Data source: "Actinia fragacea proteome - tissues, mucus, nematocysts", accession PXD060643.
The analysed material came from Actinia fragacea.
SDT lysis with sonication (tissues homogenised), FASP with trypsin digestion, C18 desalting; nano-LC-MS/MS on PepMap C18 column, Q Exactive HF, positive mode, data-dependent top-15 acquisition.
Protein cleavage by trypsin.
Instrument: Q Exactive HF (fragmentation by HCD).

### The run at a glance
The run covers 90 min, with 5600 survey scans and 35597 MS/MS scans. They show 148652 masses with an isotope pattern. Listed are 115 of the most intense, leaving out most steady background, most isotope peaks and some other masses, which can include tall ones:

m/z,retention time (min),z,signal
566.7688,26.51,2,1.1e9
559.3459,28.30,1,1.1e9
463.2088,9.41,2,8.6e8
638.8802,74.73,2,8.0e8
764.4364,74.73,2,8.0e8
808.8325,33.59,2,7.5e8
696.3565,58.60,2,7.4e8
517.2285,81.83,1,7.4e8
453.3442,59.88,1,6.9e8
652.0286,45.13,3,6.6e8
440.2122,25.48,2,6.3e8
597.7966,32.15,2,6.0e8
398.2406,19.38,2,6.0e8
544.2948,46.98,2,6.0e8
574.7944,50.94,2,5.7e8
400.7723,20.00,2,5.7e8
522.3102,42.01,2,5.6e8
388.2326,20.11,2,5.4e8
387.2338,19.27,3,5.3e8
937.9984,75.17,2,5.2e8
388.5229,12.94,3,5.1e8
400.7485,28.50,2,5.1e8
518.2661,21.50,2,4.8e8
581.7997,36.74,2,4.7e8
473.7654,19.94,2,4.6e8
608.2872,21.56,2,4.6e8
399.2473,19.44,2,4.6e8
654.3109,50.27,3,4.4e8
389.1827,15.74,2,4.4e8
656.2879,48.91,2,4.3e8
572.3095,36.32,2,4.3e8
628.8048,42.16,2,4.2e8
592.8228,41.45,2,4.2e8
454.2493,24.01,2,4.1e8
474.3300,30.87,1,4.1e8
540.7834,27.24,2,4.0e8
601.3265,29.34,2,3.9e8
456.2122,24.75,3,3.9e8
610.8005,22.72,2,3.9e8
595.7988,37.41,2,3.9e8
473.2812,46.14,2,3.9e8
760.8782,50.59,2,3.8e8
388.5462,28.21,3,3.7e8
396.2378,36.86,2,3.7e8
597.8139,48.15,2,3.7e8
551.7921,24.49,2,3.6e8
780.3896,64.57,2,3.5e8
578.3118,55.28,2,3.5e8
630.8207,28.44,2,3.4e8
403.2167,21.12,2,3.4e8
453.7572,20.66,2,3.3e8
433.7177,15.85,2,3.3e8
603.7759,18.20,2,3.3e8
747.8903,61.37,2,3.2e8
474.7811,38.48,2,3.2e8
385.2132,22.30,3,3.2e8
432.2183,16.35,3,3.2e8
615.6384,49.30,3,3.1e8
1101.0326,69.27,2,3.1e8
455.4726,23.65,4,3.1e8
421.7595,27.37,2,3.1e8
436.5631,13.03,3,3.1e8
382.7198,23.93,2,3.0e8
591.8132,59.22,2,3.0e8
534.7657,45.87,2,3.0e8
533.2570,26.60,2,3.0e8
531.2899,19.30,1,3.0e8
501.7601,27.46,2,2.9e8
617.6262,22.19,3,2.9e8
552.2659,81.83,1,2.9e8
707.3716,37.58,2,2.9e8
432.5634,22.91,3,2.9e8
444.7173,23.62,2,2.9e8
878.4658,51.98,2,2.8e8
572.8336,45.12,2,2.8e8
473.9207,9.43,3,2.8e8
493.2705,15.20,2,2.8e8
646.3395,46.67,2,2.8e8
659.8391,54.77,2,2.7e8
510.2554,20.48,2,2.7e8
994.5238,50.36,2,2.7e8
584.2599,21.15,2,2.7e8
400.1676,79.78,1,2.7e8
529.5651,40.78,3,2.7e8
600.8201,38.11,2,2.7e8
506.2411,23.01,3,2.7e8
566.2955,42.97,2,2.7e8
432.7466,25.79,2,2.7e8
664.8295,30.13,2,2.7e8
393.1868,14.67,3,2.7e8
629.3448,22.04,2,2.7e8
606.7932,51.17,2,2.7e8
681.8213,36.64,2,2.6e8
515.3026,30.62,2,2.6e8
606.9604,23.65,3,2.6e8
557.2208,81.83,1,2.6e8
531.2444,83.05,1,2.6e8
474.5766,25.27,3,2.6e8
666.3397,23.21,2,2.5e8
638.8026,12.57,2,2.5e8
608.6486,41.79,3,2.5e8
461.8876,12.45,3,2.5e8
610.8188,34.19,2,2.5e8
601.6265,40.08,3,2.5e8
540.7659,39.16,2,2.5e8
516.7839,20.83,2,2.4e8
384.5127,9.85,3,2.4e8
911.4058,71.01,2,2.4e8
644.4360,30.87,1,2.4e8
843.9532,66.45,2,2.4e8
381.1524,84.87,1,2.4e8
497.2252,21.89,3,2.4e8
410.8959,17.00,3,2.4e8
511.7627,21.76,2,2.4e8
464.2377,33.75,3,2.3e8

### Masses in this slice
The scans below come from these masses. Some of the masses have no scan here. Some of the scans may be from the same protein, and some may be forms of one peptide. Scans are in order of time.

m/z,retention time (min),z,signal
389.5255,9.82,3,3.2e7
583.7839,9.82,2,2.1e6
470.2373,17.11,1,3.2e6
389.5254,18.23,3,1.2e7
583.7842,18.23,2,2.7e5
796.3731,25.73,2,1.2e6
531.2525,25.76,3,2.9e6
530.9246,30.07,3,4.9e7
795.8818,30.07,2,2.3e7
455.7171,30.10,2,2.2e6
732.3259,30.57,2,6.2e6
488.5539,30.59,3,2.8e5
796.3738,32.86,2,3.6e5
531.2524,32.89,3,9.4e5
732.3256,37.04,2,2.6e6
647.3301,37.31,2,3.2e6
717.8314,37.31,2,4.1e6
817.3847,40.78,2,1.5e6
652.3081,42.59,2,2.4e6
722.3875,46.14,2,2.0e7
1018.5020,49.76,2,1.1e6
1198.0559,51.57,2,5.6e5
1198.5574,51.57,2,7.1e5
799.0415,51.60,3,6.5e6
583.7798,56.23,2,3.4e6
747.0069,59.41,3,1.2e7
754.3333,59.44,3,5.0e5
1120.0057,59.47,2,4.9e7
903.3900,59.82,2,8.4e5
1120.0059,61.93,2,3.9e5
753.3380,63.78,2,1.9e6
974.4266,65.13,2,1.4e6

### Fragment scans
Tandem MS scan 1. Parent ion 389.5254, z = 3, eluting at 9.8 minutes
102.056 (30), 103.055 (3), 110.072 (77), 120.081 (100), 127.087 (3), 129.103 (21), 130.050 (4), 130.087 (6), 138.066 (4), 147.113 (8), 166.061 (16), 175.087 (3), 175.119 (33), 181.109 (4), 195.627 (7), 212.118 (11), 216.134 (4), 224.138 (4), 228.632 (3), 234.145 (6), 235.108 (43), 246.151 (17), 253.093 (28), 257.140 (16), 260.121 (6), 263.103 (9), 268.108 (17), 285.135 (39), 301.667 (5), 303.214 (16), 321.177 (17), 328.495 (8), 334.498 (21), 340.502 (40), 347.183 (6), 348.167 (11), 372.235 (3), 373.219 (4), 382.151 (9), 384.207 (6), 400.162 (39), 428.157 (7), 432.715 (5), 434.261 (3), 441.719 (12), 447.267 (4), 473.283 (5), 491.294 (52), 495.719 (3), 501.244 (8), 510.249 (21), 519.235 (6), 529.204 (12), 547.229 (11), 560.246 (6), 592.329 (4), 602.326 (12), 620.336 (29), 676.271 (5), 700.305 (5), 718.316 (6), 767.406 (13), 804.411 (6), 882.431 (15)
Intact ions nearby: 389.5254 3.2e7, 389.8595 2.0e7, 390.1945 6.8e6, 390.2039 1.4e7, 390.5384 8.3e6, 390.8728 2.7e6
Ion assignments: E immonium 102.056 | H immonium 110.072 | F immonium 120.081 | y1 175.119 | y3(2+) 195.627 | internal SK 216.134 | internal DF-28 235.108 | y4(2+) 246.151 | internal HD 253.093 | a2 257.140 | internal DF 263.103 | b2 285.135 | y5-18(2+) 301.667 | y2 303.214 | y8(3+) 340.502 | y3-18 372.235 | y3-17 373.219 | b3-18 382.151 | y6(2+) 384.207 | b3 400.162 | y7-18(2+) 432.715 | y7(2+) 441.719 | y4-18 473.283 | y4 491.294 | y8-18(2+) 501.244 | y8(2+) 510.249 | a4 519.235 | internal HDFE 529.204 | b4 547.229 | y5-18 602.326 | y5 620.336 | b5 676.271 | y6 767.406 | y7 882.431
Matches: {"FHDFETSKR": 0.99}
Source protein: Major antigen-like (LOC116302485, A0A6P8ILG1, Actinia tenebrosa)

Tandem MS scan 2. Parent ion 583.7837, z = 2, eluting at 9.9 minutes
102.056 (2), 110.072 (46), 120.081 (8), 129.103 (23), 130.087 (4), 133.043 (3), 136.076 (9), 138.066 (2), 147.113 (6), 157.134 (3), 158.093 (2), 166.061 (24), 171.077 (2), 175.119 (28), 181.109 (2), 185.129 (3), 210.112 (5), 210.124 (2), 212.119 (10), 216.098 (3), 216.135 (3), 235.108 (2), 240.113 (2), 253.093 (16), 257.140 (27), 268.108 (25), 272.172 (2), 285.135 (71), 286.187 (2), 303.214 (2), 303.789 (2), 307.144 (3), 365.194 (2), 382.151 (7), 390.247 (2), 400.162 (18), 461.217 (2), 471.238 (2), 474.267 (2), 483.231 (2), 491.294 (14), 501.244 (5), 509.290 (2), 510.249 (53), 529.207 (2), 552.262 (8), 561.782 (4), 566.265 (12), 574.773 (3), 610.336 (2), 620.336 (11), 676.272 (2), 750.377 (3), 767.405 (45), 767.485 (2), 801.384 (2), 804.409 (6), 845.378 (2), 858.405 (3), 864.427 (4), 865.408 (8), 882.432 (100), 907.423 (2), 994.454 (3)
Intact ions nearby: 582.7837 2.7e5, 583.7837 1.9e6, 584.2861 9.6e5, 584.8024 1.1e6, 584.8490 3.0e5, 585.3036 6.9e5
Same neutral mass as scan 1, at another charge and at about the same time. Shared peaks include scan 1's b5, y1, y2, y4, y5, y6, y7 and y8(2+).
Ion assignments: E immonium 102.056 | H immonium 110.072 | F immonium 120.081 | y1-17 158.093 | y1 175.119 | internal SK 216.135 | internal HD 253.093 | a2 257.140 | b2 285.135 | y2-17 286.187 | y2 303.214 | b3-18 382.151 | y3 390.247 | b3 400.162 | y4-17 474.267 | y4 491.294 | y8-18(2+) 501.244 | y8(2+) 510.249 | internal HDFE 529.207 | prec-18(2+) 574.773 | y5 620.336 | b5 676.272 | y6-17 750.377 | y6 767.405 | y7-18 864.427 | y7-17 865.408 | y7 882.432
Matches: {"FHDFETSKR": 0.99}
Source protein: Major antigen-like (LOC116302485, A0A6P8ILG1, Actinia tenebrosa)

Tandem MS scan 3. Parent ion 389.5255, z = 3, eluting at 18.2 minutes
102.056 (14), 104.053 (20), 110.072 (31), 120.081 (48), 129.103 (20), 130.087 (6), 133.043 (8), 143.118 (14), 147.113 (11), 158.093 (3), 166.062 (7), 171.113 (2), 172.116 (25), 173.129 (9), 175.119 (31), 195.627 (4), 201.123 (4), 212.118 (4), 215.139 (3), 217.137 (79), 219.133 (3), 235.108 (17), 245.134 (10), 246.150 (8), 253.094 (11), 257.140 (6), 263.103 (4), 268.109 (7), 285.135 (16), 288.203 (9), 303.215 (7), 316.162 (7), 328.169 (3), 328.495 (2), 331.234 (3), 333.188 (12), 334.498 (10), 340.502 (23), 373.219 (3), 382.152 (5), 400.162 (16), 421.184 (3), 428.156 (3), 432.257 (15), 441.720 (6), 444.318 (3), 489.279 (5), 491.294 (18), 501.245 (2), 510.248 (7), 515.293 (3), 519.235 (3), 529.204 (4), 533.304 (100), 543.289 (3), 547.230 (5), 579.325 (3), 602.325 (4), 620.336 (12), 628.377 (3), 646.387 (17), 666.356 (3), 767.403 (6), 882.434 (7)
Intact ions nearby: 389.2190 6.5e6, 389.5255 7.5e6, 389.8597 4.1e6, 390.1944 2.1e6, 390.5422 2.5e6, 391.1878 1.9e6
Same precursor as scan 1, but 8 min later. Recurring here: that scan's y4, y4(2+), y5, y6, y7, y7(2+), y8(2+) and y8(3+).
Ion assignments: E immonium 102.056 | H immonium 110.072 | F immonium 120.081 | y1-17 158.093 | y1 175.119 | y3(2+) 195.627 | y4(2+) 246.150 | a2 257.140 | b2 285.135 | y2 303.215 | y8(3+) 340.502 | y3-17 373.219 | b3-18 382.152 | b3 400.162 | y7(2+) 441.720 | y4 491.294 | y8-18(2+) 501.245 | y8(2+) 510.248 | a4 519.235 | internal HDFE 529.204 | b4 547.230 | y5-18 602.325 | y5 620.336 | y6 767.403 | y7 882.434
Matches: {"FHDFETSKR": 0.99}
Source protein: Major antigen-like (LOC116302485, A0A6P8ILG1, Actinia tenebrosa)

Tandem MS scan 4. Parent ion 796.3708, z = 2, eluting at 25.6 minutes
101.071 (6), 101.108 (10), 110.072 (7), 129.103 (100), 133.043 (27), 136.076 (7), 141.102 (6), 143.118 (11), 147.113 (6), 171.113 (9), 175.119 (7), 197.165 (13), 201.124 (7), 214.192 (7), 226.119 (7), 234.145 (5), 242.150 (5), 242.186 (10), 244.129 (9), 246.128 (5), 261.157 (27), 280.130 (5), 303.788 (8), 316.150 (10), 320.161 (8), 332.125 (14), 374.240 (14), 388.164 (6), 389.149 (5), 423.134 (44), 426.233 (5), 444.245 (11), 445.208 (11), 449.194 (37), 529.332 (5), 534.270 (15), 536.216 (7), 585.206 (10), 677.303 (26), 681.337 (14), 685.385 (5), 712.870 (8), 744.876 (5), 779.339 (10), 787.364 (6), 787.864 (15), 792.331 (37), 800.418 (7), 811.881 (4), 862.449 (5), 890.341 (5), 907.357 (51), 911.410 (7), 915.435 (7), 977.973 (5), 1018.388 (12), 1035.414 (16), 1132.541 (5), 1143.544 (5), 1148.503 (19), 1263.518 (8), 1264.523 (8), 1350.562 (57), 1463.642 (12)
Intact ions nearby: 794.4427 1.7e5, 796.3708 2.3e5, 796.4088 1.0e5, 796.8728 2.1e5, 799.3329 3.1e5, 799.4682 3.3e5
Ion assignments: Q immonium 101.071 | a1 101.108 | C(cam) immonium 133.043 | y1 175.119 | internal IS 201.124 | a2 214.192 | internal LQ 242.150 | b2 242.186 | internal ISD 316.150 | b4-18 426.233 | b4 444.245 | y3 449.194 | y5 677.303 | b6 685.385 | prec-18(2+) 787.364 | prec-17(2+) 787.864 | y6 792.331 | b7 800.418 | y7-17 890.341 | y7 907.357 | b8 915.435 | y8-17 1018.388 | y8 1035.414 | b10 1143.544 | y9 1148.503 | y10 1263.518 | y10 isotope 1264.523 | y11 1350.562 | y12 1463.642
Matches: {"KISDLQN[Deamidated]DLDNC[Carbamidomethyl]R": 0.99}
Source protein: Major antigen-like (LOC116302485, A0A6P8ILG1, Actinia tenebrosa)

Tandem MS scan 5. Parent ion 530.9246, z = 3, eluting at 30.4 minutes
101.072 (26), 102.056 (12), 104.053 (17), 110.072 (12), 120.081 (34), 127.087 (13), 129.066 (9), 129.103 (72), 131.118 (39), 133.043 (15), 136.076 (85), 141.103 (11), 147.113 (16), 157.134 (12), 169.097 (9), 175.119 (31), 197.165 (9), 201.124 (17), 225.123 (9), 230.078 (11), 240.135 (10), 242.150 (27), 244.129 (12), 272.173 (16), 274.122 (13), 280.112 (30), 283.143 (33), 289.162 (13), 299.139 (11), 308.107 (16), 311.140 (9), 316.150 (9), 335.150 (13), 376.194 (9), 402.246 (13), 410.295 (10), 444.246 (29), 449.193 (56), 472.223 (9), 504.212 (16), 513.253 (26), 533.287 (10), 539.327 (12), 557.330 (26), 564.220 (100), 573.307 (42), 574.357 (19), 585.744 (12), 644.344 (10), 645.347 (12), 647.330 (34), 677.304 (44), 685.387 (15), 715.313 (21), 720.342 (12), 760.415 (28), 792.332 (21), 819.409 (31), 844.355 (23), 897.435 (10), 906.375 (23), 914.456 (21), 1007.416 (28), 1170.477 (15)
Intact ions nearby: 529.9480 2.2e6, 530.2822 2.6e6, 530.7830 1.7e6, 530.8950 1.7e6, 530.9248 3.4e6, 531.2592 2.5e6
Compared with scan 4, the neutral mass is about 0.98 Da lighter. Recurring here: scan 4's b4, b6, y1, y3, y5 and y6. Shifted by that mass: that scan's b8 to 914.456, y7 to 906.375.
Ion assignments: Q immonium 101.072 | C(cam) immonium 133.043 | y1 175.119 | internal ISD 316.150 | y2 335.150 | b4 444.246 | y3 449.193 | b5 557.330 | y4 564.220 | y5 677.304 | b6 685.387 | y6 792.332 | b8-17 897.435 | y7 906.375 | b8 914.456
Matches: {"KISDLQNDLDNC[Carbamidomethyl]R": 0.99}
Source protein: Major antigen-like (LOC116302485, A0A6P8ILG1, Actinia tenebrosa)

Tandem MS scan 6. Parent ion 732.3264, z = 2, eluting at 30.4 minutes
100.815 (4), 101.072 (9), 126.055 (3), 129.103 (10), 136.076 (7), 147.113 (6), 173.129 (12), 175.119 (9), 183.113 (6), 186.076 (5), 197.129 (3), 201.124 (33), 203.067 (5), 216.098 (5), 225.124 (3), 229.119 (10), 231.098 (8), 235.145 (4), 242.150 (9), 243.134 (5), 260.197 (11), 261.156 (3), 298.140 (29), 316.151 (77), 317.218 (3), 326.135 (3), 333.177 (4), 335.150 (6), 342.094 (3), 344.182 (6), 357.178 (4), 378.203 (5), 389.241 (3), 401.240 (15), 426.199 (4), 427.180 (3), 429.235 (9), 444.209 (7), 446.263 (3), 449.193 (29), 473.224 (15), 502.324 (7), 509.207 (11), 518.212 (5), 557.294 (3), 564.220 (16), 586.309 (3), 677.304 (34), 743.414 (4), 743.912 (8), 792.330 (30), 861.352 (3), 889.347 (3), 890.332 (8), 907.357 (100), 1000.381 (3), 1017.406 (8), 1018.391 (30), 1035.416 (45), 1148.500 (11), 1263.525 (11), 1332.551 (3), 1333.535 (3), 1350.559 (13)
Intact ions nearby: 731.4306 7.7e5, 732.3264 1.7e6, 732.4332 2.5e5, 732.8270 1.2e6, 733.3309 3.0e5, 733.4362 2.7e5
Against scan 4, this peptide measures about 128.09 Da lighter. Shared peaks include that scan's y3, y5, y6, y7, y8, y9, y10 and y11. Moved by the same mass: that scan's b4 to 316.151 (b3 here), b6 to 557.294 (b5 here).
Ion assignments: Q immonium 101.072 | a2 173.129 | y1 175.119 | b2-18 183.113 | b2 201.124 | internal SD 203.067 | internal DL 229.119 | internal LQ 242.150 | b3-18 298.140 | b3 316.151 | y2 335.150 | internal DLQ 357.178 | a4 401.240 | b4 429.235 | internal SDLQ 444.209 | y3 449.193 | y8-18(2+) 509.207 | y8(2+) 518.212 | b5 557.294 | y4 564.220 | y5 677.304 | y6 792.330 | y7-18 889.347 | y7-17 890.332 | y7 907.357 | y8-18 1017.406 | y8-17 1018.391 | y8 1035.416 | y9 1148.500 | y10 1263.525 | y11-18 1332.551 | y11-17 1333.535 | y11 1350.559
Matches: {"ISDLQN[Deamidated]DLDNC[Carbamidomethyl]R": 0.99}
Source protein: Major antigen-like (LOC116302485, A0A6P8ILG1, Actinia tenebrosa)

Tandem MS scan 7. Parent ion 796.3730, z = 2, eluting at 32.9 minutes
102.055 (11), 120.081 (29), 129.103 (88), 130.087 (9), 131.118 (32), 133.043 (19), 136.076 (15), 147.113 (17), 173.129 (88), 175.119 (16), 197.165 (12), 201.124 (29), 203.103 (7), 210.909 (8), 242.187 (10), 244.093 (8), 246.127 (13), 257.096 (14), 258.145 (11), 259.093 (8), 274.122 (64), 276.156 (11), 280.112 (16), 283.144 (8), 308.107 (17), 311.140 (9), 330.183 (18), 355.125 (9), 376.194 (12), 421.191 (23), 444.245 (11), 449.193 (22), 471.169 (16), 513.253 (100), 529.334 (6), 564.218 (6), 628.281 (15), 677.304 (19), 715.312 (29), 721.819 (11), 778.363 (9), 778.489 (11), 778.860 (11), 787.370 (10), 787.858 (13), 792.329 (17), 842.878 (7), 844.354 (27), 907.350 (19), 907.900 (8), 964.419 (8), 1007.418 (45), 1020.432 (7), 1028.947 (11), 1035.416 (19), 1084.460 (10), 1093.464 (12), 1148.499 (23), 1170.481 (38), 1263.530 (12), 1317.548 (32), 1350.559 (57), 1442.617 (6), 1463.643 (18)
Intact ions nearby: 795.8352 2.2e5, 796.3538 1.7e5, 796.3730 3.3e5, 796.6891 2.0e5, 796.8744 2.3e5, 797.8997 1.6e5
The same precursor as scan 4, but 7 min later. Shared peaks include that scan's y5, y6, y7, y8, y9, y10, y11 and y12.
Ion assignments: C(cam) immonium 133.043 | y1 175.119 | b2 242.187 | b4 444.245 | y3 449.193 | y4 564.218 | y5 677.304 | prec-18(2+) 787.370 | prec-17(2+) 787.858 | y6 792.329 | y7 907.350 | y8 1035.416 | y9 1148.499 | y10 1263.530 | y11 1350.559 | y12 1463.643
Matches: {"KISDLQN[Deamidated]DLDNC[Carbamidomethyl]R": 0.98}
Source protein: Major antigen-like (LOC116302485, A0A6P8ILG1, Actinia tenebrosa)

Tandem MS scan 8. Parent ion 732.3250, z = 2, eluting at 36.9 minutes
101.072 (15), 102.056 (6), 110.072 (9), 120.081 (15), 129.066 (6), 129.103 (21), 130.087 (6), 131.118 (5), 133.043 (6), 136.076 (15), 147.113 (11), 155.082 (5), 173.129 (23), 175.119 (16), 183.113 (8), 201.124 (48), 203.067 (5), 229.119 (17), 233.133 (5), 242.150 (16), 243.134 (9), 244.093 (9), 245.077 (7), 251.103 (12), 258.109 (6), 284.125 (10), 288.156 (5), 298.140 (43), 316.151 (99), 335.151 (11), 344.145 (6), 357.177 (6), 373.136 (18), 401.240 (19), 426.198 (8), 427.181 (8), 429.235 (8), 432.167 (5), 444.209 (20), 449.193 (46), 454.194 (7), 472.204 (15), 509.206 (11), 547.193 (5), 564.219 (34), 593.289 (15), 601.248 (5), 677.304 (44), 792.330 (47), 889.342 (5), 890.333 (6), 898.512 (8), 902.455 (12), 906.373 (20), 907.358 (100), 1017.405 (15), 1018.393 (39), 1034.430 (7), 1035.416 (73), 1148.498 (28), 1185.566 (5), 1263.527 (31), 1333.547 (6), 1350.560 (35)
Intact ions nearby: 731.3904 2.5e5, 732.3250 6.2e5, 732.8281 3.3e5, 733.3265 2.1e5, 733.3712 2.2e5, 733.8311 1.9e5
The same precursor as scan 6, but 6 min later. The peaks in common include scan 6's y4, y5, y6, y7, y8, y9, y10 and y11.
Ion assignments: Q immonium 101.072 | C(cam) immonium 133.043 | a2 173.129 | y1 175.119 | b2-18 183.113 | b2 201.124 | internal SD 203.067 | internal DL 229.119 | internal LQ 242.150 | internal QN[Deamidated] 244.093 | a3 288.156 | b3-18 298.140 | b3 316.151 | y2 335.151 | internal N[Deamidated]DL 344.145 | internal DLQ 357.177 | a4 401.240 | b4 429.235 | y3-17 432.167 | internal SDLQ 444.209 | y3 449.193 | internal DLQN[Deamidated] 472.204 | y8-18(2+) 509.206 | y4-17 547.193 | y4 564.219 | y5 677.304 | y6 792.330 | y7-18 889.342 | y7-17 890.333 | y7 907.358 | y8-18 1017.405 | y8-17 1018.393 | y8 1035.416 | y9 1148.498 | y10 1263.527 | y11 1350.560
Matches: {"ISDLQN[Deamidated]DLDNC[Carbamidomethyl]R": 0.95}
Source protein: Major antigen-like (LOC116302485, A0A6P8ILG1, Actinia tenebrosa)

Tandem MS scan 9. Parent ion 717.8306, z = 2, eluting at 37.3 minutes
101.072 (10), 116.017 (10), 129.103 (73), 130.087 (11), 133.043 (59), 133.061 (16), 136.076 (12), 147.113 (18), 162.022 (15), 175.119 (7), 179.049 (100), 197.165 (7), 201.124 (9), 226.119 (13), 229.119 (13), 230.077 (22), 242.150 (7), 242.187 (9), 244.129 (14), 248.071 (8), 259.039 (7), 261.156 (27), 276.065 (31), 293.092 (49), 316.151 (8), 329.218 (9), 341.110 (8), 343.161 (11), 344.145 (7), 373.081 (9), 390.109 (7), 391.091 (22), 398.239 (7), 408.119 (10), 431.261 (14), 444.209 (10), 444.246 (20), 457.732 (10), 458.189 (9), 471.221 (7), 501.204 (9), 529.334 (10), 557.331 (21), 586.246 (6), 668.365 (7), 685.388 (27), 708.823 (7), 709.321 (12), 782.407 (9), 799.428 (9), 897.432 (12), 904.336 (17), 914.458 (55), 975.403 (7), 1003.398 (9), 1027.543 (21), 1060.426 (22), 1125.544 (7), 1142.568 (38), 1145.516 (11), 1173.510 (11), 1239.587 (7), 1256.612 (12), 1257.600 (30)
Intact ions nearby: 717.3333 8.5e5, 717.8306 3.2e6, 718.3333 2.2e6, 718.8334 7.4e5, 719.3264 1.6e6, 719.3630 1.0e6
Relative to scan 5, this peptide measures about 156.11 Da lighter. Shared peaks include scan 5's b4, b5, b6 and b8. Moved by the same mass: that scan's y2 to 179.049 (y1 here), y3 to 293.092 (y2 here), y4 to 408.119 (y3 here).
Ion assignments: Q immonium 101.072 | C(cam) immonium 133.043 | y1 179.049 | internal IS 201.124 | internal DL 229.119 | internal ND 230.077 | internal LQ 242.150 | b2 242.187 | y2-17 276.065 | y2 293.092 | internal ISD 316.151 | b3 329.218 | internal NDL 343.161 | internal DLD 344.145 | y3-18 390.109 | y3-17 391.091 | y3 408.119 | internal SDLQ 444.209 | b4 444.246 | b8(2+) 457.732 | internal NDLD 458.189 | internal DLQN 471.221 | a5 529.334 | b5 557.331 | b6-17 668.365 | b6 685.388 | prec-18(2+) 708.823 | prec-17(2+) 709.321 | b7-17 782.407 | b7 799.428 | b8-17 897.432 | b8 914.458 | b9 1027.543 | b10-17 1125.544 | b10 1142.568 | b11-17 1239.587 | b11 1256.612
Matches: {"KISDLQNDLDNC[Carbamidomethyl]": 0.99}
Source protein: Major antigen-like (LOC116302485, A0A6P8ILG1, Actinia tenebrosa)

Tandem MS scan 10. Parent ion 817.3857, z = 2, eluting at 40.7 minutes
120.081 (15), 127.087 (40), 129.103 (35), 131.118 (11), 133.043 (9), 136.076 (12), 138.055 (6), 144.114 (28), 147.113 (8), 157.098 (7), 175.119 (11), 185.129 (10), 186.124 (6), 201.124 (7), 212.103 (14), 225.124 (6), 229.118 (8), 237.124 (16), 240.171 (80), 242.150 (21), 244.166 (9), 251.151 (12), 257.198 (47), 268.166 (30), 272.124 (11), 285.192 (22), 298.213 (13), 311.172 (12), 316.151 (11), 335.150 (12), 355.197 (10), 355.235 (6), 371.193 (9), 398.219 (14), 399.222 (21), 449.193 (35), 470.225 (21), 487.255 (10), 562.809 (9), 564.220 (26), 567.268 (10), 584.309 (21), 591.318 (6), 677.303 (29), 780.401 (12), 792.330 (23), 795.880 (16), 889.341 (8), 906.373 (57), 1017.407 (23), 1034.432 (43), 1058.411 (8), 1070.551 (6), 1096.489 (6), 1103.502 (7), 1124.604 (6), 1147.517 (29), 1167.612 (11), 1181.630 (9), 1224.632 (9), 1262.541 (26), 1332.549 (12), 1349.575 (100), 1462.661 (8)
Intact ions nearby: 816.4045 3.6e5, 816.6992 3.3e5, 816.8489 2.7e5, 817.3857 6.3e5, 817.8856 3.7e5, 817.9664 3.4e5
Relative to scan 5, this peptide measures about 43.00 Da heavier. Shared peaks include scan 5's y1, y2, y3, y4, y5, y6 and y7. Shifted by that mass: that scan's b4 to 487.255.
Ion assignments: C(cam) immonium 133.043 | a1 144.114 | y1 175.119 | internal IS 201.124 | internal DL 229.118 | internal LQ 242.150 | a2 257.198 | b2-17 268.166 | b2 285.192 | internal ISD 316.151 | y2 335.150 | b3-17 355.197 | y3 449.193 | b4-17 470.225 | b4 487.255 | y4 564.220 | y5 677.303 | y6 792.330 | y7-17 889.341 | y7 906.373 | y8-17 1017.407 | y8 1034.432 | b9 1070.551 | y9 1147.517 | y10 1262.541 | y11-17 1332.549 | y11 1349.575 | y12 1462.661
Matches: {"[Carbamyl]-KISDLQNDLDNC[Carbamidomethyl]R": 0.90}
Source protein: Major antigen-like (LOC116302485, A0A6P8ILG1, Actinia tenebrosa)

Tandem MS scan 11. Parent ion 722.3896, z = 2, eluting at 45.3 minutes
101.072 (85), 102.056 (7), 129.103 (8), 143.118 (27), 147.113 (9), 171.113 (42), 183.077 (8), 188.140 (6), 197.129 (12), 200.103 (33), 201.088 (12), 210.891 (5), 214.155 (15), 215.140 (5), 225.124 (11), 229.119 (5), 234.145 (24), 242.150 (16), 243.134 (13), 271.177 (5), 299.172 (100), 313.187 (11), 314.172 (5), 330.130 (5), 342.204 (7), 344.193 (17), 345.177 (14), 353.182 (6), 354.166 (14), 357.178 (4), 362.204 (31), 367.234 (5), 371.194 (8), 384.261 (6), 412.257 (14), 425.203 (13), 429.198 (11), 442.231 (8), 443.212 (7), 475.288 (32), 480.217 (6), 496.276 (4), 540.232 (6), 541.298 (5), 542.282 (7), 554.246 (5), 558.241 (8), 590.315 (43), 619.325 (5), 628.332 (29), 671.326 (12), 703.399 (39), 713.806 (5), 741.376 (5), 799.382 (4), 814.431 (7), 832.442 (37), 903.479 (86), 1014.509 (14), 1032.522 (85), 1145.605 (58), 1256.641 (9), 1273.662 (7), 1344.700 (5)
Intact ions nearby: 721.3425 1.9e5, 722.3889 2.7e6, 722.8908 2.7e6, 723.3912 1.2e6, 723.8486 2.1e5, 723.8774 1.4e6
Ion assignments: Q immonium 101.072 | E immonium 102.056 | y1-18 129.103 | a2 143.118 | y1 147.113 | b2 171.113 | internal EA-18 183.077 | internal AQ 200.103 | internal EA 201.088 | internal QL-28 214.155 | internal LE-28 215.140 | internal LE-18 225.124 | internal ID 229.119 | y2 234.145 | internal QL 242.150 | internal LE 243.134 | a3 271.177 | b3 299.172 | internal AQL 313.187 | internal LEA 314.172 | internal EAE 330.130 | internal IDI 342.204 | y3-18 344.193 | y3-17 345.177 | internal QLE-18 353.182 | internal DIQ 357.178 | y3 362.204 | internal QLE 371.194 | a4 384.261 | b4 412.257 | internal AEID 429.198 | internal AQLE 442.231 | internal LEAE 443.212 | y4 475.288 | b5 541.298 | y5 590.315 | y11-18(2+) 628.332 | y6 703.399 | b7 741.376 | y7-18 814.431 | y7 832.442 | y8 903.479 | y9-18 1014.509 | y9 1032.522 | y10 1145.605 | y11-17 1256.641 | y11 1273.662 | y12 1344.700
Matches: {"VAQLEAEIDIQSK": 0.99}
Source protein: Major antigen-like (LOC116302485, A0A6P8ILG1, Actinia tenebrosa)

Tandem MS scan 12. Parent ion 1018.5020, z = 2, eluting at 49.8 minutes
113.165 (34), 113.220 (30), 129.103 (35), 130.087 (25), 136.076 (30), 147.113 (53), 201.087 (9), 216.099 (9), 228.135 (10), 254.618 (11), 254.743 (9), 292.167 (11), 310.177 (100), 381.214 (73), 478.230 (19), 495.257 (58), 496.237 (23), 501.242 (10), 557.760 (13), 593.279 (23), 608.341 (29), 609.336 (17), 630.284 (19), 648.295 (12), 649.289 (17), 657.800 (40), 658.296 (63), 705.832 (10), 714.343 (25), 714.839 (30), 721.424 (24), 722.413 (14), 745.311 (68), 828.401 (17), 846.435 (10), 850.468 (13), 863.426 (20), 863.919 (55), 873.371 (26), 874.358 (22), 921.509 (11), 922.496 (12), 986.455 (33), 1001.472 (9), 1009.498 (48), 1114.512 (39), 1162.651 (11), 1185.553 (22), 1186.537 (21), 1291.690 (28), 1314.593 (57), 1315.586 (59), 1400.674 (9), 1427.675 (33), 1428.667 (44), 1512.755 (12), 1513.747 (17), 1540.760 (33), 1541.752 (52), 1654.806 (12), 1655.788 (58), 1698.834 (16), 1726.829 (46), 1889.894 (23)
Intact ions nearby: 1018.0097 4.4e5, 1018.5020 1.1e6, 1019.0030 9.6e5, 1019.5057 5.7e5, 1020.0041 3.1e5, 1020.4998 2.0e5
Ion assignments: y1-18 129.103 | y1-17 130.087 | Y immonium 136.076 | y1 147.113 | internal AE 201.087 | b2 216.099 | y2-18 292.167 | y2 310.177 | y3 381.214 | y4-18 478.230 | y4 496.237 | b4 501.242 | b9(2+) 557.760 | b10(2+) 593.279 | b5 630.284 | b11-17(2+) 649.289 | b11(2+) 657.800 | b11(2+) isotope 658.296 | b12-17(2+) 705.832 | b12(2+) 714.343 | b12(2+) isotope 714.839 | y6 722.413 | b14(2+) 828.401 | y14(2+) 846.435 | b15(2+) 863.919 | b7 873.371 | y8 922.496 | b8 986.455 | prec-18(2+) 1009.498 | b9 1114.512 | b10 1185.553 | b11 1314.593 | b11 isotope 1315.586 | b12 1427.675 | b12 isotope 1428.667 | b13 1540.760 | b13 isotope 1541.752 | b14 1655.788 | a15 1698.834 | b15 1726.829 | b16 1889.894
Matches: {"SQERENELQAELLN[Deamidated]AYK": 0.45, "SQEREN[Deamidated]ELQAELLNAYK": 0.30}
Localization is not certain.
Source protein: Major antigen-like (LOC116302485, A0A6P8ILG1, Actinia tenebrosa), if the peptide is right

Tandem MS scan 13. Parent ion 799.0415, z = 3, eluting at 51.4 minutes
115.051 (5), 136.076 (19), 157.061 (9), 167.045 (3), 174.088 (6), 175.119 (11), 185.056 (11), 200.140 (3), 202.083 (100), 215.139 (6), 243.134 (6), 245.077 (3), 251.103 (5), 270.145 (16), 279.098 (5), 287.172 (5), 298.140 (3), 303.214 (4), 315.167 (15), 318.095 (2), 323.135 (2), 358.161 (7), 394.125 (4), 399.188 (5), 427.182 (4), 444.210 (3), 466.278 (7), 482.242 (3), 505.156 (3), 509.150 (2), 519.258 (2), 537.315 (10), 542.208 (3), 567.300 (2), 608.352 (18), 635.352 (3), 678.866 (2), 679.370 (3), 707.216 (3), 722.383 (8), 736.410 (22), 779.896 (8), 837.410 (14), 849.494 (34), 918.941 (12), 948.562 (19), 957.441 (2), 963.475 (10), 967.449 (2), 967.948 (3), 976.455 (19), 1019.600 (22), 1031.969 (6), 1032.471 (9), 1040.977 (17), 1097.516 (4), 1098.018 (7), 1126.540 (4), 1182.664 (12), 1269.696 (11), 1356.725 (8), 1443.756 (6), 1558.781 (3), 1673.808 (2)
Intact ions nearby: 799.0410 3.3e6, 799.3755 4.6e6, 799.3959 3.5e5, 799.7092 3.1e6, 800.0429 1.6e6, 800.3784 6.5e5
Ion assignments: Y immonium 136.076 | a2 174.088 | y1 175.119 | b2-17 185.056 | b2 202.083 | internal IE-28 215.139 | internal IE 243.134 | internal ED 245.077 | internal SY 251.103 | internal DY 279.098 | a3 287.172 | b3-17 298.140 | y2 303.214 | b3 315.167 | internal DDS 318.095 | internal IED 358.161 | internal DYD 394.125 | b4-17 427.182 | b4 444.210 | y3 466.278 | internal DYDD 509.150 | y4 537.315 | b5-17 542.208 | y5 608.352 | y11(2+) 635.352 | y12(2+) 678.866 | y12(2+) isotope 679.370 | y13(2+) 722.383 | y6 736.410 | y14(2+) 779.896 | y15(2+) 837.410 | y7 849.494 | y16(2+) 918.941 | y8 948.562 | y17-18(2+) 967.449 | y17-17(2+) 967.948 | y17(2+) 976.455 | y9 1019.600 | y18-18(2+) 1031.969 | y18-17(2+) 1032.471 | y18(2+) 1040.977 | y19(2+) 1097.516 | y19(2+) isotope 1098.018 | y10 1182.664 | y11 1269.696 | y12 1356.725 | y13 1443.756 | y14 1558.781 | y15 1673.808
Matches: {"SNIEDYDDSSSYAVLQAAYKR": 0.99}
Source protein: Major antigen-like (LOC116302485, A0A6P8ILG1, Actinia tenebrosa)

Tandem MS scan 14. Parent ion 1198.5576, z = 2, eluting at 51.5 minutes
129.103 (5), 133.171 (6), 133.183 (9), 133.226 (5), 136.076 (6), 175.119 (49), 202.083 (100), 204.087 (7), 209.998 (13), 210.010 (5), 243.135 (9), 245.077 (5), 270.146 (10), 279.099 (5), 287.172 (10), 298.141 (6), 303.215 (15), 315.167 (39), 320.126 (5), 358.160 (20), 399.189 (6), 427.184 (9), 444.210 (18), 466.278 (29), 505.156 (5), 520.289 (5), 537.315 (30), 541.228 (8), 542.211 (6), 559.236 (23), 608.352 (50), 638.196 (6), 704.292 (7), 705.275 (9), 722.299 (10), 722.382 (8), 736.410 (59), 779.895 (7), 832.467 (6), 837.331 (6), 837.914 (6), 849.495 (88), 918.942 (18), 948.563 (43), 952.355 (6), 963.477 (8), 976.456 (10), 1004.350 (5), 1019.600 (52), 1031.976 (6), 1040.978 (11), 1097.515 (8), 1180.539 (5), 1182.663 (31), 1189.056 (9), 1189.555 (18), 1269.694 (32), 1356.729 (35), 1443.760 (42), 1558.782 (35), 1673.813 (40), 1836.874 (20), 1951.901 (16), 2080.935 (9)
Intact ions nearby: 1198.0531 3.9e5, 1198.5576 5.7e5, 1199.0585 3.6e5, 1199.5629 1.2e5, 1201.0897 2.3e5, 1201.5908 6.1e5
Ion assignments: Y immonium 136.076 | y1 175.119 | b2 202.083 | internal IE 243.135 | internal ED 245.077 | internal DY 279.099 | a3 287.172 | b3-17 298.141 | y2 303.215 | b3 315.167 | internal IED 358.160 | b4-17 427.184 | b4 444.210 | y3 466.278 | y4-17 520.289 | y4 537.315 | b5-18 541.228 | b5-17 542.211 | b5 559.236 | y5 608.352 | b6-18 704.292 | b6-17 705.275 | b6 722.299 | y13(2+) 722.382 | y6 736.410 | y14(2+) 779.895 | y7-17 832.467 | b7 837.331 | y7 849.495 | y16(2+) 918.942 | y8 948.563 | b8 952.355 | y17(2+) 976.456 | y9 1019.600 | y18-18(2+) 1031.976 | y18(2+) 1040.978 | y19(2+) 1097.515 | y10 1182.663 | prec-18(2+) 1189.056 | prec-18(2+) isotope 1189.555 | y11 1269.694 | y12 1356.729 | y13 1443.760 | y14 1558.782 | y15 1673.813 | y16 1836.874 | y17 1951.901 | y18 2080.935
Matches: {"SNIEDYDDSSSYAVLQAAYKR selected as M+1": 0.99}
Source protein: Major antigen-like (LOC116302485, A0A6P8ILG1, Actinia tenebrosa)

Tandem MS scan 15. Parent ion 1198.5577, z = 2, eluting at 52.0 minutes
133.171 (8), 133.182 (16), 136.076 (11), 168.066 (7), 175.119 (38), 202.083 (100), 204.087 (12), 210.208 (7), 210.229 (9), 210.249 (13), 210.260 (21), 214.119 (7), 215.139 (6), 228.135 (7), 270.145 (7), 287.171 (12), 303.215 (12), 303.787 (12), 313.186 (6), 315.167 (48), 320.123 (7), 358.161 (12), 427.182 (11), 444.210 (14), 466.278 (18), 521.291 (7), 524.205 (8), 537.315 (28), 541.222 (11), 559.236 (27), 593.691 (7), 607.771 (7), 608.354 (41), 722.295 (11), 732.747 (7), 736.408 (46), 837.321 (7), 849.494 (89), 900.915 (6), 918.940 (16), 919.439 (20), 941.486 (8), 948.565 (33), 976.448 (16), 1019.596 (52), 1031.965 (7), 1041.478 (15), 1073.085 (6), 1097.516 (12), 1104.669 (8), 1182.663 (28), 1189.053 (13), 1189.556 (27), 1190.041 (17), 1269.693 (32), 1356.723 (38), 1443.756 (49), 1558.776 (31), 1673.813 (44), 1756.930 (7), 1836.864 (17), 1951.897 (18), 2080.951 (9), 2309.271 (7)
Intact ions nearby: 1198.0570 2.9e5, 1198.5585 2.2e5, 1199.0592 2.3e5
Ion assignments: Y immonium 136.076 | y1 175.119 | b2 202.083 | internal NI 228.135 | a3 287.171 | y2 303.215 | internal LQA 313.186 | b3 315.167 | internal IED 358.161 | b4-17 427.182 | b4 444.210 | y3 466.278 | y4 537.315 | b5-18 541.222 | b5 559.236 | y5 608.354 | b6 722.295 | y6 736.408 | b7 837.321 | y7 849.494 | y16(2+) 918.940 | y16(2+) isotope 919.439 | y8 948.565 | y17(2+) 976.448 | y9 1019.596 | y18-18(2+) 1031.965 | y19(2+) 1097.516 | y10 1182.663 | prec-18(2+) 1189.053 | prec-17(2+) 1189.556 | y11 1269.693 | y12 1356.723 | y13 1443.756 | y14 1558.776 | y15 1673.813 | y16 1836.864 | y17 1951.897 | y18 2080.951
Matches: {"SNIEDYDDSSSYAVLQAAYKR selected as M+1": 0.99}
Source protein: Major antigen-like (LOC116302485, A0A6P8ILG1, Actinia tenebrosa)

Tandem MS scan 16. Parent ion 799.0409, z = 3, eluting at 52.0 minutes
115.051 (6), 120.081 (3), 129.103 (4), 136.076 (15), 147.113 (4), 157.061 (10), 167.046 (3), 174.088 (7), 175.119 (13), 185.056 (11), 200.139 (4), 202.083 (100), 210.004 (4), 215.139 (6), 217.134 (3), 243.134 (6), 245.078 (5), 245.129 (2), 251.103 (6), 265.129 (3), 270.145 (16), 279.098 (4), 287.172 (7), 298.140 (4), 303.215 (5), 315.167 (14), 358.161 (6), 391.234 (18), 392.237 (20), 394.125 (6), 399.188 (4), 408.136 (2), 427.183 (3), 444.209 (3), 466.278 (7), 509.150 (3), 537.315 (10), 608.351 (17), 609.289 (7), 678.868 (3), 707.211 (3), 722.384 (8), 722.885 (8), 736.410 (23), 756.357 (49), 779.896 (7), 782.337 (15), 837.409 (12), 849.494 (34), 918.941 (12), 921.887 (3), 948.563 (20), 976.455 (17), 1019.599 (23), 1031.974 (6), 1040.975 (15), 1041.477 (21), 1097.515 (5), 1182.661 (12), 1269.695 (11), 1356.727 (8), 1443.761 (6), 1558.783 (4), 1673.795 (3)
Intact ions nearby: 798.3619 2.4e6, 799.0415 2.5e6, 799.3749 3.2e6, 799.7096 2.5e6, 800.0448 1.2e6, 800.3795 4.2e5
The same precursor as scan 13. Shared peaks include scan 13's y13(2+), y14, y14(2+), y15(2+), y16(2+), y17(2+), y18(2+) and y19(2+).
Ion assignments: Y immonium 136.076 | a2 174.088 | y1 175.119 | b2-17 185.056 | b2 202.083 | internal IE-28 215.139 | internal IE 243.134 | internal ED 245.078 | internal SY 251.103 | internal DY 279.098 | a3 287.172 | b3-17 298.140 | y2 303.215 | b3 315.167 | internal IED 358.161 | internal DYD 394.125 | b4-17 427.183 | b4 444.209 | y3 466.278 | internal DYDD 509.150 | y4 537.315 | y5 608.351 | y12(2+) 678.868 | y13(2+) 722.384 | y13(2+) isotope 722.885 | y6 736.410 | y14(2+) 779.896 | y15(2+) 837.409 | y7 849.494 | y16(2+) 918.941 | y8 948.563 | y17(2+) 976.455 | y9 1019.599 | y18-18(2+) 1031.974 | y18(2+) 1040.975 | y18(2+) isotope 1041.477 | y19(2+) 1097.515 | y10 1182.661 | y11 1269.695 | y12 1356.727 | y13 1443.761 | y14 1558.783
Matches: {"SNIEDYDDSSSYAVLQAAYKR": 0.99}
Source protein: Major antigen-like (LOC116302485, A0A6P8ILG1, Actinia tenebrosa)

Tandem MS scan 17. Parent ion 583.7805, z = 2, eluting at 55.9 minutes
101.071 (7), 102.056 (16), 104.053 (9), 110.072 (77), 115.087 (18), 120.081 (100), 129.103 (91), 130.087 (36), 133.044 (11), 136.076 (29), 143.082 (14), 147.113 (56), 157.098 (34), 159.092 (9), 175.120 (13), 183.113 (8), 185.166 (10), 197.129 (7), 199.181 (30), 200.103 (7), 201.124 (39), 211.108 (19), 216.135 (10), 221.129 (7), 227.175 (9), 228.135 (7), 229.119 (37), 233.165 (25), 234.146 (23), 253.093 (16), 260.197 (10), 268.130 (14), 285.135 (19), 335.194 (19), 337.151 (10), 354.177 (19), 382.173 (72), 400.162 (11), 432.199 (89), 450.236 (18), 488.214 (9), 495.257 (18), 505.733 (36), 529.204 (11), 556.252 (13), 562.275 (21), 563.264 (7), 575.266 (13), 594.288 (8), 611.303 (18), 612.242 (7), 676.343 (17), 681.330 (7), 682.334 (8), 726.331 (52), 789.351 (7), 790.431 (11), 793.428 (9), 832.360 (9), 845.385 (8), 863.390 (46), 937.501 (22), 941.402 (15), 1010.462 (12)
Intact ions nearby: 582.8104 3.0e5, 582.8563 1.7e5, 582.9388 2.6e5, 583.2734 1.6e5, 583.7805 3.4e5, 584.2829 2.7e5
Ion assignments: E immonium 102.056 | H immonium 110.072 | F immonium 120.081 | a1 129.103 | y1-17 130.087 | y1 147.113 | b1 157.098 | y2-18 216.135 | y2 234.146 | internal HD 253.093 | internal FH 285.135 | y3 335.194 | internal FHD 400.162 | y7(2+) 432.199 | y8(2+) 505.733 | internal HDFE 529.204 | b4 556.252 | prec-17(2+) 575.266 | y5 611.303 | y6 726.331 | b6 832.360 | y7-18 845.385 | y7 863.390 | y8 1010.462
Matches: {"[Carbamyl]-LFHDFETSK": 0.90}
Source protein: Major antigen-like (LOC116302485, A0A6P8ILG1, Actinia tenebrosa)

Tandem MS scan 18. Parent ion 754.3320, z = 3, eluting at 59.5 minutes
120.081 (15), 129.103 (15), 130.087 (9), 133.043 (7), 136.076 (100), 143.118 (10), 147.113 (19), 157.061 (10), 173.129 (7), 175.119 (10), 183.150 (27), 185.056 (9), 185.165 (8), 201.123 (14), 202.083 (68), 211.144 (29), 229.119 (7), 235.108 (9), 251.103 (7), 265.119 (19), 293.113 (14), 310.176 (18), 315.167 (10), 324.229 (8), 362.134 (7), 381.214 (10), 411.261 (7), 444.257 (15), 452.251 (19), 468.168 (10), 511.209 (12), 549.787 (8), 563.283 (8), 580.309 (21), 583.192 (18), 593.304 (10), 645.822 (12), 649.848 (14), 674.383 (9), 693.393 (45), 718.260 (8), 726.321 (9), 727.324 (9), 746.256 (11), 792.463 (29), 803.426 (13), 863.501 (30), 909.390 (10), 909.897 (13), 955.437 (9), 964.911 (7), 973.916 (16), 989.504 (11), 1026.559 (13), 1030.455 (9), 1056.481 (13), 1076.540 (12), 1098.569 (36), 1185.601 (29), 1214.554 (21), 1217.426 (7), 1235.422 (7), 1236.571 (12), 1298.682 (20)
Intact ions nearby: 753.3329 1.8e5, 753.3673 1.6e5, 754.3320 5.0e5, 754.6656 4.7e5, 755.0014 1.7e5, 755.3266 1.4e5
Against scan 16, this peptide measures about 134.13 Da lighter. The peaks in common include scan 16's b2 and b3. Moved by the same mass, divided by the ion's charge: that scan's y17(2+) to 909.390 (y16(2+) here), y18(2+) to 973.916 (y17(2+) here), y19(2+) to 1030.455 (y18(2+) here).
Ion assignments: y1-18 129.103 | y1-17 130.087 | Y immonium 136.076 | y1 147.113 | b2-17 185.056 | b2 202.083 | internal YA 235.108 | internal SY 251.103 | y2 310.176 | b3 315.167 | y3 381.214 | y4 452.251 | y5-17 563.283 | y5 580.309 | y6 693.393 | y7 792.463 | y8 863.501 | y16(2+) 909.390 | y16(2+) isotope 909.897 | y17-18(2+) 964.911 | y17(2+) 973.916 | y9 1026.559 | y18(2+) 1030.455 | b11-18 1217.426 | b11 1235.422
Matches: {"SNIEDYDDSSSYAVLQAAYK with a sodium ion in place of a proton (+21.982 Da) (unlocalised)": 0.90}
Source protein: Major antigen-like (LOC116302485, A0A6P8ILG1, Actinia tenebrosa)

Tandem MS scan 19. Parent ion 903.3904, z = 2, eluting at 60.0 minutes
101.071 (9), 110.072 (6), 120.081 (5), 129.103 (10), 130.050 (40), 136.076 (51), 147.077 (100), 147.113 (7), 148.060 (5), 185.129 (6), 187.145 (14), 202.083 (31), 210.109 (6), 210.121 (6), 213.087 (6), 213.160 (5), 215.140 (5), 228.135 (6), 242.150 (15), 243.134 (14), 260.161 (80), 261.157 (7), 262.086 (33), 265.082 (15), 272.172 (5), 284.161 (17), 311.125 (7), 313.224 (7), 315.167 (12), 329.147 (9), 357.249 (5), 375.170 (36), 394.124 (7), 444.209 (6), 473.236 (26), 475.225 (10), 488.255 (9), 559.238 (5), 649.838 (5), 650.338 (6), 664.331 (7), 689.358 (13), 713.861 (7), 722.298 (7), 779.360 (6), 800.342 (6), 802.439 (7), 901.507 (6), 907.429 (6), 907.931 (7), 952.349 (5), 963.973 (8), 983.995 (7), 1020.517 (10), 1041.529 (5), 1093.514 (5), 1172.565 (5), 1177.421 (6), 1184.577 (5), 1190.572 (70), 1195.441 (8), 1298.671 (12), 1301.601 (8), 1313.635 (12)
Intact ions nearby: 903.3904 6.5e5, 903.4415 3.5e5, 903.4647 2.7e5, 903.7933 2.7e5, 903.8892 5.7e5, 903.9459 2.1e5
Relative to scan 16, this peptide measures about 589.33 Da lighter. Recurring here: that scan's b2, b3 and b4. Moved by the same mass: scan 16's y6 to 147.077 (y1 here), y7 to 260.161 (y2 here).
Ion assignments: Q immonium 101.071 | y1-17 130.050 | Y immonium 136.076 | y1 147.077 | b2 202.083 | internal VL 213.160 | internal NI 228.135 | y2-18 242.150 | y2-17 243.134 | y2 260.161 | b3 315.167 | internal DYD 394.124 | b4 444.209 | b5 559.238 | b6 722.298 | b8 952.349 | b11-18 1195.441
Matches: {"SNIEDYDDSSSYAVLQ": 0.99}
Source protein: Major antigen-like (LOC116302485, A0A6P8ILG1, Actinia tenebrosa)

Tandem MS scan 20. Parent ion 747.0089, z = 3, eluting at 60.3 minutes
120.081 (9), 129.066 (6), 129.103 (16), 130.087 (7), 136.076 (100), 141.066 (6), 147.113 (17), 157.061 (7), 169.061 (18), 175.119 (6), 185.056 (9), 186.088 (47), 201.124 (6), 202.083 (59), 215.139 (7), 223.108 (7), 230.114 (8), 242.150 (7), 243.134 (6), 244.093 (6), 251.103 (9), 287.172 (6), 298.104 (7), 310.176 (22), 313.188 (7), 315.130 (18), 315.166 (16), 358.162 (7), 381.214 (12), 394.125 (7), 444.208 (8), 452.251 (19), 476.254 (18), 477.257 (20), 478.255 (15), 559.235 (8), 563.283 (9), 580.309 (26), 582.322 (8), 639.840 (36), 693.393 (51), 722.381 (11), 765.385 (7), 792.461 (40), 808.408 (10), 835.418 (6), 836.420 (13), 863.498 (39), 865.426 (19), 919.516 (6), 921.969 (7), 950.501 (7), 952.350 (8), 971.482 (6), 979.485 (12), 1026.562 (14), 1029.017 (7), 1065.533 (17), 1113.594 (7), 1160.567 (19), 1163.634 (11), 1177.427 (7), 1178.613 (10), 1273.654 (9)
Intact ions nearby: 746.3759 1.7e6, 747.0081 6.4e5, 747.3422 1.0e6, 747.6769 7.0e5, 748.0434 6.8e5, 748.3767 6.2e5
Compared with scan 18, this peptide measures about 21.97 Da lighter. Recurring here: scan 18's y2, y3, y4, y5, y6, y7, y8 and y9.
Ion assignments: y1-18 129.103 | y1-17 130.087 | Y immonium 136.076 | y1 147.113 | b2-17 185.056 | b2 202.083 | internal IE-28 215.139 | internal SY-28 223.108 | internal LQ 242.150 | internal IE 243.134 | internal SY 251.103 | a3 287.172 | y2 310.176 | internal LQA 313.188 | b3 315.166 | internal IED 358.162 | y3 381.214 | internal DYD 394.125 | b4 444.208 | y4 452.251 | b5 559.235 | y5-17 563.283 | y5 580.309 | y6 693.393 | y7 792.461 | y8 863.498 | b8 952.350 | y9 1026.562 | y10 1113.594
Matches: {"SNIEDYDDSSSYAVLQAAYK": 0.99}
Source protein: Major antigen-like (LOC116302485, A0A6P8ILG1, Actinia tenebrosa)

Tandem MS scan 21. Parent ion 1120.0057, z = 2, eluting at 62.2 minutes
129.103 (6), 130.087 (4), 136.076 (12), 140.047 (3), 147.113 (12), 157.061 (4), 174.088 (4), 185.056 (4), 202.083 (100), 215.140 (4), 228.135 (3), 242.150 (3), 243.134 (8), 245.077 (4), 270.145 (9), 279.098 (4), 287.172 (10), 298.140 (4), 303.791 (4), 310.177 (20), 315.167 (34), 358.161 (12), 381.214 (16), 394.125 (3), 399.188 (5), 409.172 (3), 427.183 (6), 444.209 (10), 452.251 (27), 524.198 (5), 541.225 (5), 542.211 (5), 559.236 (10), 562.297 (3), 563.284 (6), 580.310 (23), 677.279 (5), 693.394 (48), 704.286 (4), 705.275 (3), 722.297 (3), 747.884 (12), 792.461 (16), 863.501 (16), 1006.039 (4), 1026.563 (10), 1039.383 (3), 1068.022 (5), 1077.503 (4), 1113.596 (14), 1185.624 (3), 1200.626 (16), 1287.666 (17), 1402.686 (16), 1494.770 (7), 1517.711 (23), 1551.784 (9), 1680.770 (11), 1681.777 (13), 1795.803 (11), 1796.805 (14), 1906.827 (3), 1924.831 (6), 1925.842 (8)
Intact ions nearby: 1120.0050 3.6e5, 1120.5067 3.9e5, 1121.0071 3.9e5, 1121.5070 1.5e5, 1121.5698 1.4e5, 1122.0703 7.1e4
Same neutral mass as scan 20, at another charge, but 2 min later. The peaks in common include that scan's y3, y4, y5, y6, y7, y8, y9 and y10.
Ion assignments: y1-18 129.103 | y1-17 130.087 | Y immonium 136.076 | y1 147.113 | a2 174.088 | b2-17 185.056 | b2 202.083 | internal IE-28 215.140 | internal NI 228.135 | internal LQ 242.150 | internal IE 243.134 | internal ED 245.077 | internal DY 279.098 | a3 287.172 | b3-17 298.140 | y2 310.177 | b3 315.167 | internal IED 358.161 | y3 381.214 | internal DYD 394.125 | internal SSYA 409.172 | b4-17 427.183 | b4 444.209 | y4 452.251 | b5-18 541.225 | b5-17 542.211 | b5 559.236 | y5-17 563.284 | y5 580.310 | y6 693.394 | b6-18 704.286 | b6-17 705.275 | b6 722.297 | y7 792.461 | y8 863.501 | y9 1026.563 | b9 1039.383 | y10 1113.596 | y11 1200.626 | y12 1287.666 | y13 1402.686 | y14 1517.711 | y15 1680.770 | y15 isotope 1681.777 | y16 1795.803 | y16 isotope 1796.805 | y17-18 1906.827 | y17 1924.831 | y17 isotope 1925.842
Matches: {"SNIEDYDDSSSYAVLQAAYK": 0.99}
Source protein: Major antigen-like (LOC116302485, A0A6P8ILG1, Actinia tenebrosa)

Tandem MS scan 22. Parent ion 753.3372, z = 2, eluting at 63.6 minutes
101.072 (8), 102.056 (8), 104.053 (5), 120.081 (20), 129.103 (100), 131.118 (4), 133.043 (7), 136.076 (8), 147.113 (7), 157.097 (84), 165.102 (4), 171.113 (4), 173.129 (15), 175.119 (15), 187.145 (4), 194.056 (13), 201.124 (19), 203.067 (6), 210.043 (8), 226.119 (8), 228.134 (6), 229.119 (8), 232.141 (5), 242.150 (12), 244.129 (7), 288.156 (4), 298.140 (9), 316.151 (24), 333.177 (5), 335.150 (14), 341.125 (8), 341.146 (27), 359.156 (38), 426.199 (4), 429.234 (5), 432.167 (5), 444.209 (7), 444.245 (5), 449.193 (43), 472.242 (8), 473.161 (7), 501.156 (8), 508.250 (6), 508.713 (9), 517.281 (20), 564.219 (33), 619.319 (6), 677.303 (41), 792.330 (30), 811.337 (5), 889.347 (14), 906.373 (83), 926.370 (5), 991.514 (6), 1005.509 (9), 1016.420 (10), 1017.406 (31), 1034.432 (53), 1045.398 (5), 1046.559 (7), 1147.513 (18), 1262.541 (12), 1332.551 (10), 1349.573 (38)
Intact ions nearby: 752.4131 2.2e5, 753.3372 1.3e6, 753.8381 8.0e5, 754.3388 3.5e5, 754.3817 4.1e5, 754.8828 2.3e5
Compared with scan 10, this peptide measures about 128.10 Da lighter. Shared peaks include scan 10's y4, y5, y6, y7, y8, y9, y10 and y11. Moved by the same mass: scan 10's b2 to 157.097 (b1 here), b4 to 359.156 (b3 here).
Ion assignments: Q immonium 101.072 | a1 129.103 | C(cam) immonium 133.043 | b1 157.097 | y1 175.119 | internal DL-28 201.124 | internal SD 203.067 | b2-18 226.119 | internal DL 229.119 | internal LQ 242.150 | b2 244.129 | internal SDL-18 298.140 | internal SDL 316.151 | y2 335.150 | b3-18 341.146 | b3 359.156 | y3-17 432.167 | internal SDLQ 444.209 | a4 444.245 | y3 449.193 | b4 472.242 | y8-18(2+) 508.713 | y4 564.219 | y5 677.303 | y6 792.330 | y7-17 889.347 | y7 906.373 | y8-18 1016.420 | y8-17 1017.406 | y8 1034.432 | y9 1147.513 | y10 1262.541 | y11-17 1332.551 | y11 1349.573
Matches: {"[Carbamyl]-ISDLQNDLDNC[Carbamidomethyl]R": 0.90}
Source protein: Major antigen-like (LOC116302485, A0A6P8ILG1, Actinia tenebrosa)

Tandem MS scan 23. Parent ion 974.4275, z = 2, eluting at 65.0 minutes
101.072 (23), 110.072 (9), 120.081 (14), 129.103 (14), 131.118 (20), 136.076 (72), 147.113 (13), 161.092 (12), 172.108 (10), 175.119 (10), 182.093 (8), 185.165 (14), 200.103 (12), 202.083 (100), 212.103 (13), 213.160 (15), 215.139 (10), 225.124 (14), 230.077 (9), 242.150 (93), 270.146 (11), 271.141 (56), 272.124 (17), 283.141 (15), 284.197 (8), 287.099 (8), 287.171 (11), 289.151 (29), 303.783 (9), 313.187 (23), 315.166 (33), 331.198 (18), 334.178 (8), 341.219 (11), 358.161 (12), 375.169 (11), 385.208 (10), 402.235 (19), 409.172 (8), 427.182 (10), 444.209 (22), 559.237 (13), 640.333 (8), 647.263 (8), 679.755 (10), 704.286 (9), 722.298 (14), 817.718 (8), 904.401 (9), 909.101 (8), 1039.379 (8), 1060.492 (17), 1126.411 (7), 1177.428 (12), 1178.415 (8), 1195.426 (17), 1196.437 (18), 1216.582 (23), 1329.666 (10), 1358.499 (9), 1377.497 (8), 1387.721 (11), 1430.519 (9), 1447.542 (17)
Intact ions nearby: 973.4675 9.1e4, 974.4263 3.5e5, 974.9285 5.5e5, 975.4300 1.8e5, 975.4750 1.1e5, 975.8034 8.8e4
Relative to scan 19, the neutral mass is about 142.07 Da heavier. Shared peaks include that scan's b2, b3, b4, b5 and b6. Shifted by that mass: scan 19's y1 to 289.151 (y3 here), y2 to 402.235 (y4 here).
Ion assignments: Q immonium 101.072 | Y immonium 136.076 | y2 161.092 | internal QA-28 172.108 | internal VL-28 185.165 | internal QA 200.103 | b2 202.083 | internal VL 213.160 | internal LQ 242.150 | y3-18 271.141 | y3-17 272.124 | internal AVL 284.197 | a3 287.171 | y3 289.151 | internal LQA 313.187 | b3 315.166 | internal YAV 334.178 | internal VLQ 341.219 | internal IED 358.161 | y4-17 385.208 | y4 402.235 | internal SSYA 409.172 | b4-17 427.182 | b4 444.209 | b5 559.237 | b6-18 704.286 | b6 722.298 | b9 1039.379 | b10 1126.411 | b12-18 1358.499 | b13-17 1430.519 | b13 1447.542
Matches: {"SNIEDYDDSSSYAVLQAA": 0.99}
Source protein: Major antigen-like (LOC116302485, A0A6P8ILG1, Actinia tenebrosa)

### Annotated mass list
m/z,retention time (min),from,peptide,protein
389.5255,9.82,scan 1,FHDFETSKR,Major antigen-like (A0A6P8ILG1)
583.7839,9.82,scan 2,FHDFETSKR,Major antigen-like (A0A6P8ILG1)
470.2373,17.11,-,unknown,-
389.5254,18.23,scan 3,FHDFETSKR,Major antigen-like (A0A6P8ILG1)
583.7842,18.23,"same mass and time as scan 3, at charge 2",FHDFETSKR,Major antigen-like (A0A6P8ILG1)
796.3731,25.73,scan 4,KISDLQN[Deamidated]DLDNC[Carbamidomethyl]R,Major antigen-like (A0A6P8ILG1)
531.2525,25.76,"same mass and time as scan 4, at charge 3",KISDLQN[Deamidated]DLDNC[Carbamidomethyl]R,Major antigen-like (A0A6P8ILG1)
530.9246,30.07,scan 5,KISDLQNDLDNC[Carbamidomethyl]R,Major antigen-like (A0A6P8ILG1)
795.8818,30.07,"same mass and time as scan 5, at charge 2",KISDLQNDLDNC[Carbamidomethyl]R,Major antigen-like (A0A6P8ILG1)
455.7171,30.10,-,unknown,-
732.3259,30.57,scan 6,ISDLQN[Deamidated]DLDNC[Carbamidomethyl]R,Major antigen-like (A0A6P8ILG1)
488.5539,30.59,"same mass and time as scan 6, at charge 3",ISDLQN[Deamidated]DLDNC[Carbamidomethyl]R,Major antigen-like (A0A6P8ILG1)
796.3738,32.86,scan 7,KISDLQN[Deamidated]DLDNC[Carbamidomethyl]R,Major antigen-like (A0A6P8ILG1)
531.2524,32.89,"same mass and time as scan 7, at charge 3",KISDLQN[Deamidated]DLDNC[Carbamidomethyl]R,Major antigen-like (A0A6P8ILG1)
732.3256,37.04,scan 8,ISDLQN[Deamidated]DLDNC[Carbamidomethyl]R,Major antigen-like (A0A6P8ILG1)
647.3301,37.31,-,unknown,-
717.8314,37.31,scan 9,KISDLQNDLDNC[Carbamidomethyl],Major antigen-like (A0A6P8ILG1)
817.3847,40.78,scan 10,[Carbamyl]-KISDLQNDLDNC[Carbamidomethyl]R,Major antigen-like (A0A6P8ILG1)
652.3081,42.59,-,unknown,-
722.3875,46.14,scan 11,VAQLEAEIDIQSK,Major antigen-like (A0A6P8ILG1)
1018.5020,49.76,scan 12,SQERENELQAELLN[Deamidated]AYK (only a guess),"Major antigen-like (A0A6P8ILG1), if the peptide is right"
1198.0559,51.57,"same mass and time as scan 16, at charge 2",SNIEDYDDSSSYAVLQAAYKR,Major antigen-like (A0A6P8ILG1)
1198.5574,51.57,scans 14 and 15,SNIEDYDDSSSYAVLQAAYKR selected as M+1,Major antigen-like (A0A6P8ILG1)
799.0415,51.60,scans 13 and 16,SNIEDYDDSSSYAVLQAAYKR,Major antigen-like (A0A6P8ILG1)
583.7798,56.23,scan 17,[Carbamyl]-LFHDFETSK,Major antigen-like (A0A6P8ILG1)
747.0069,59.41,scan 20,SNIEDYDDSSSYAVLQAAYK,Major antigen-like (A0A6P8ILG1)
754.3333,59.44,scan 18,"SNIEDYDDSSSYAVLQAAYK plus a sodium ion in place of a proton (+21.982 Da), site not determined",Major antigen-like (A0A6P8ILG1)
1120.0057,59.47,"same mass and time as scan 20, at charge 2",SNIEDYDDSSSYAVLQAAYK,Major antigen-like (A0A6P8ILG1)
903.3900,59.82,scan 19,SNIEDYDDSSSYAVLQ,Major antigen-like (A0A6P8ILG1)
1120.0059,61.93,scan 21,SNIEDYDDSSSYAVLQAAYK,Major antigen-like (A0A6P8ILG1)
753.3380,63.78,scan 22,[Carbamyl]-ISDLQNDLDNC[Carbamidomethyl]R,Major antigen-like (A0A6P8ILG1)
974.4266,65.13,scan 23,SNIEDYDDSSSYAVLQAA,Major antigen-like (A0A6P8ILG1)

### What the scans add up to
- Scans 1, 2, 3, 4, 5, 6, 7, 8, 9, 10, 11, 13, 14, 15, 16, 17, 18, 19, 20, 21, 22 and 23: 10 peptides of Major antigen-like (LOC116302485, A0A6P8ILG1, Actinia tenebrosa). These scans cover residues 2478-2500 and 2517-2550 of its 2835 residues. Scan 12 may belong here too.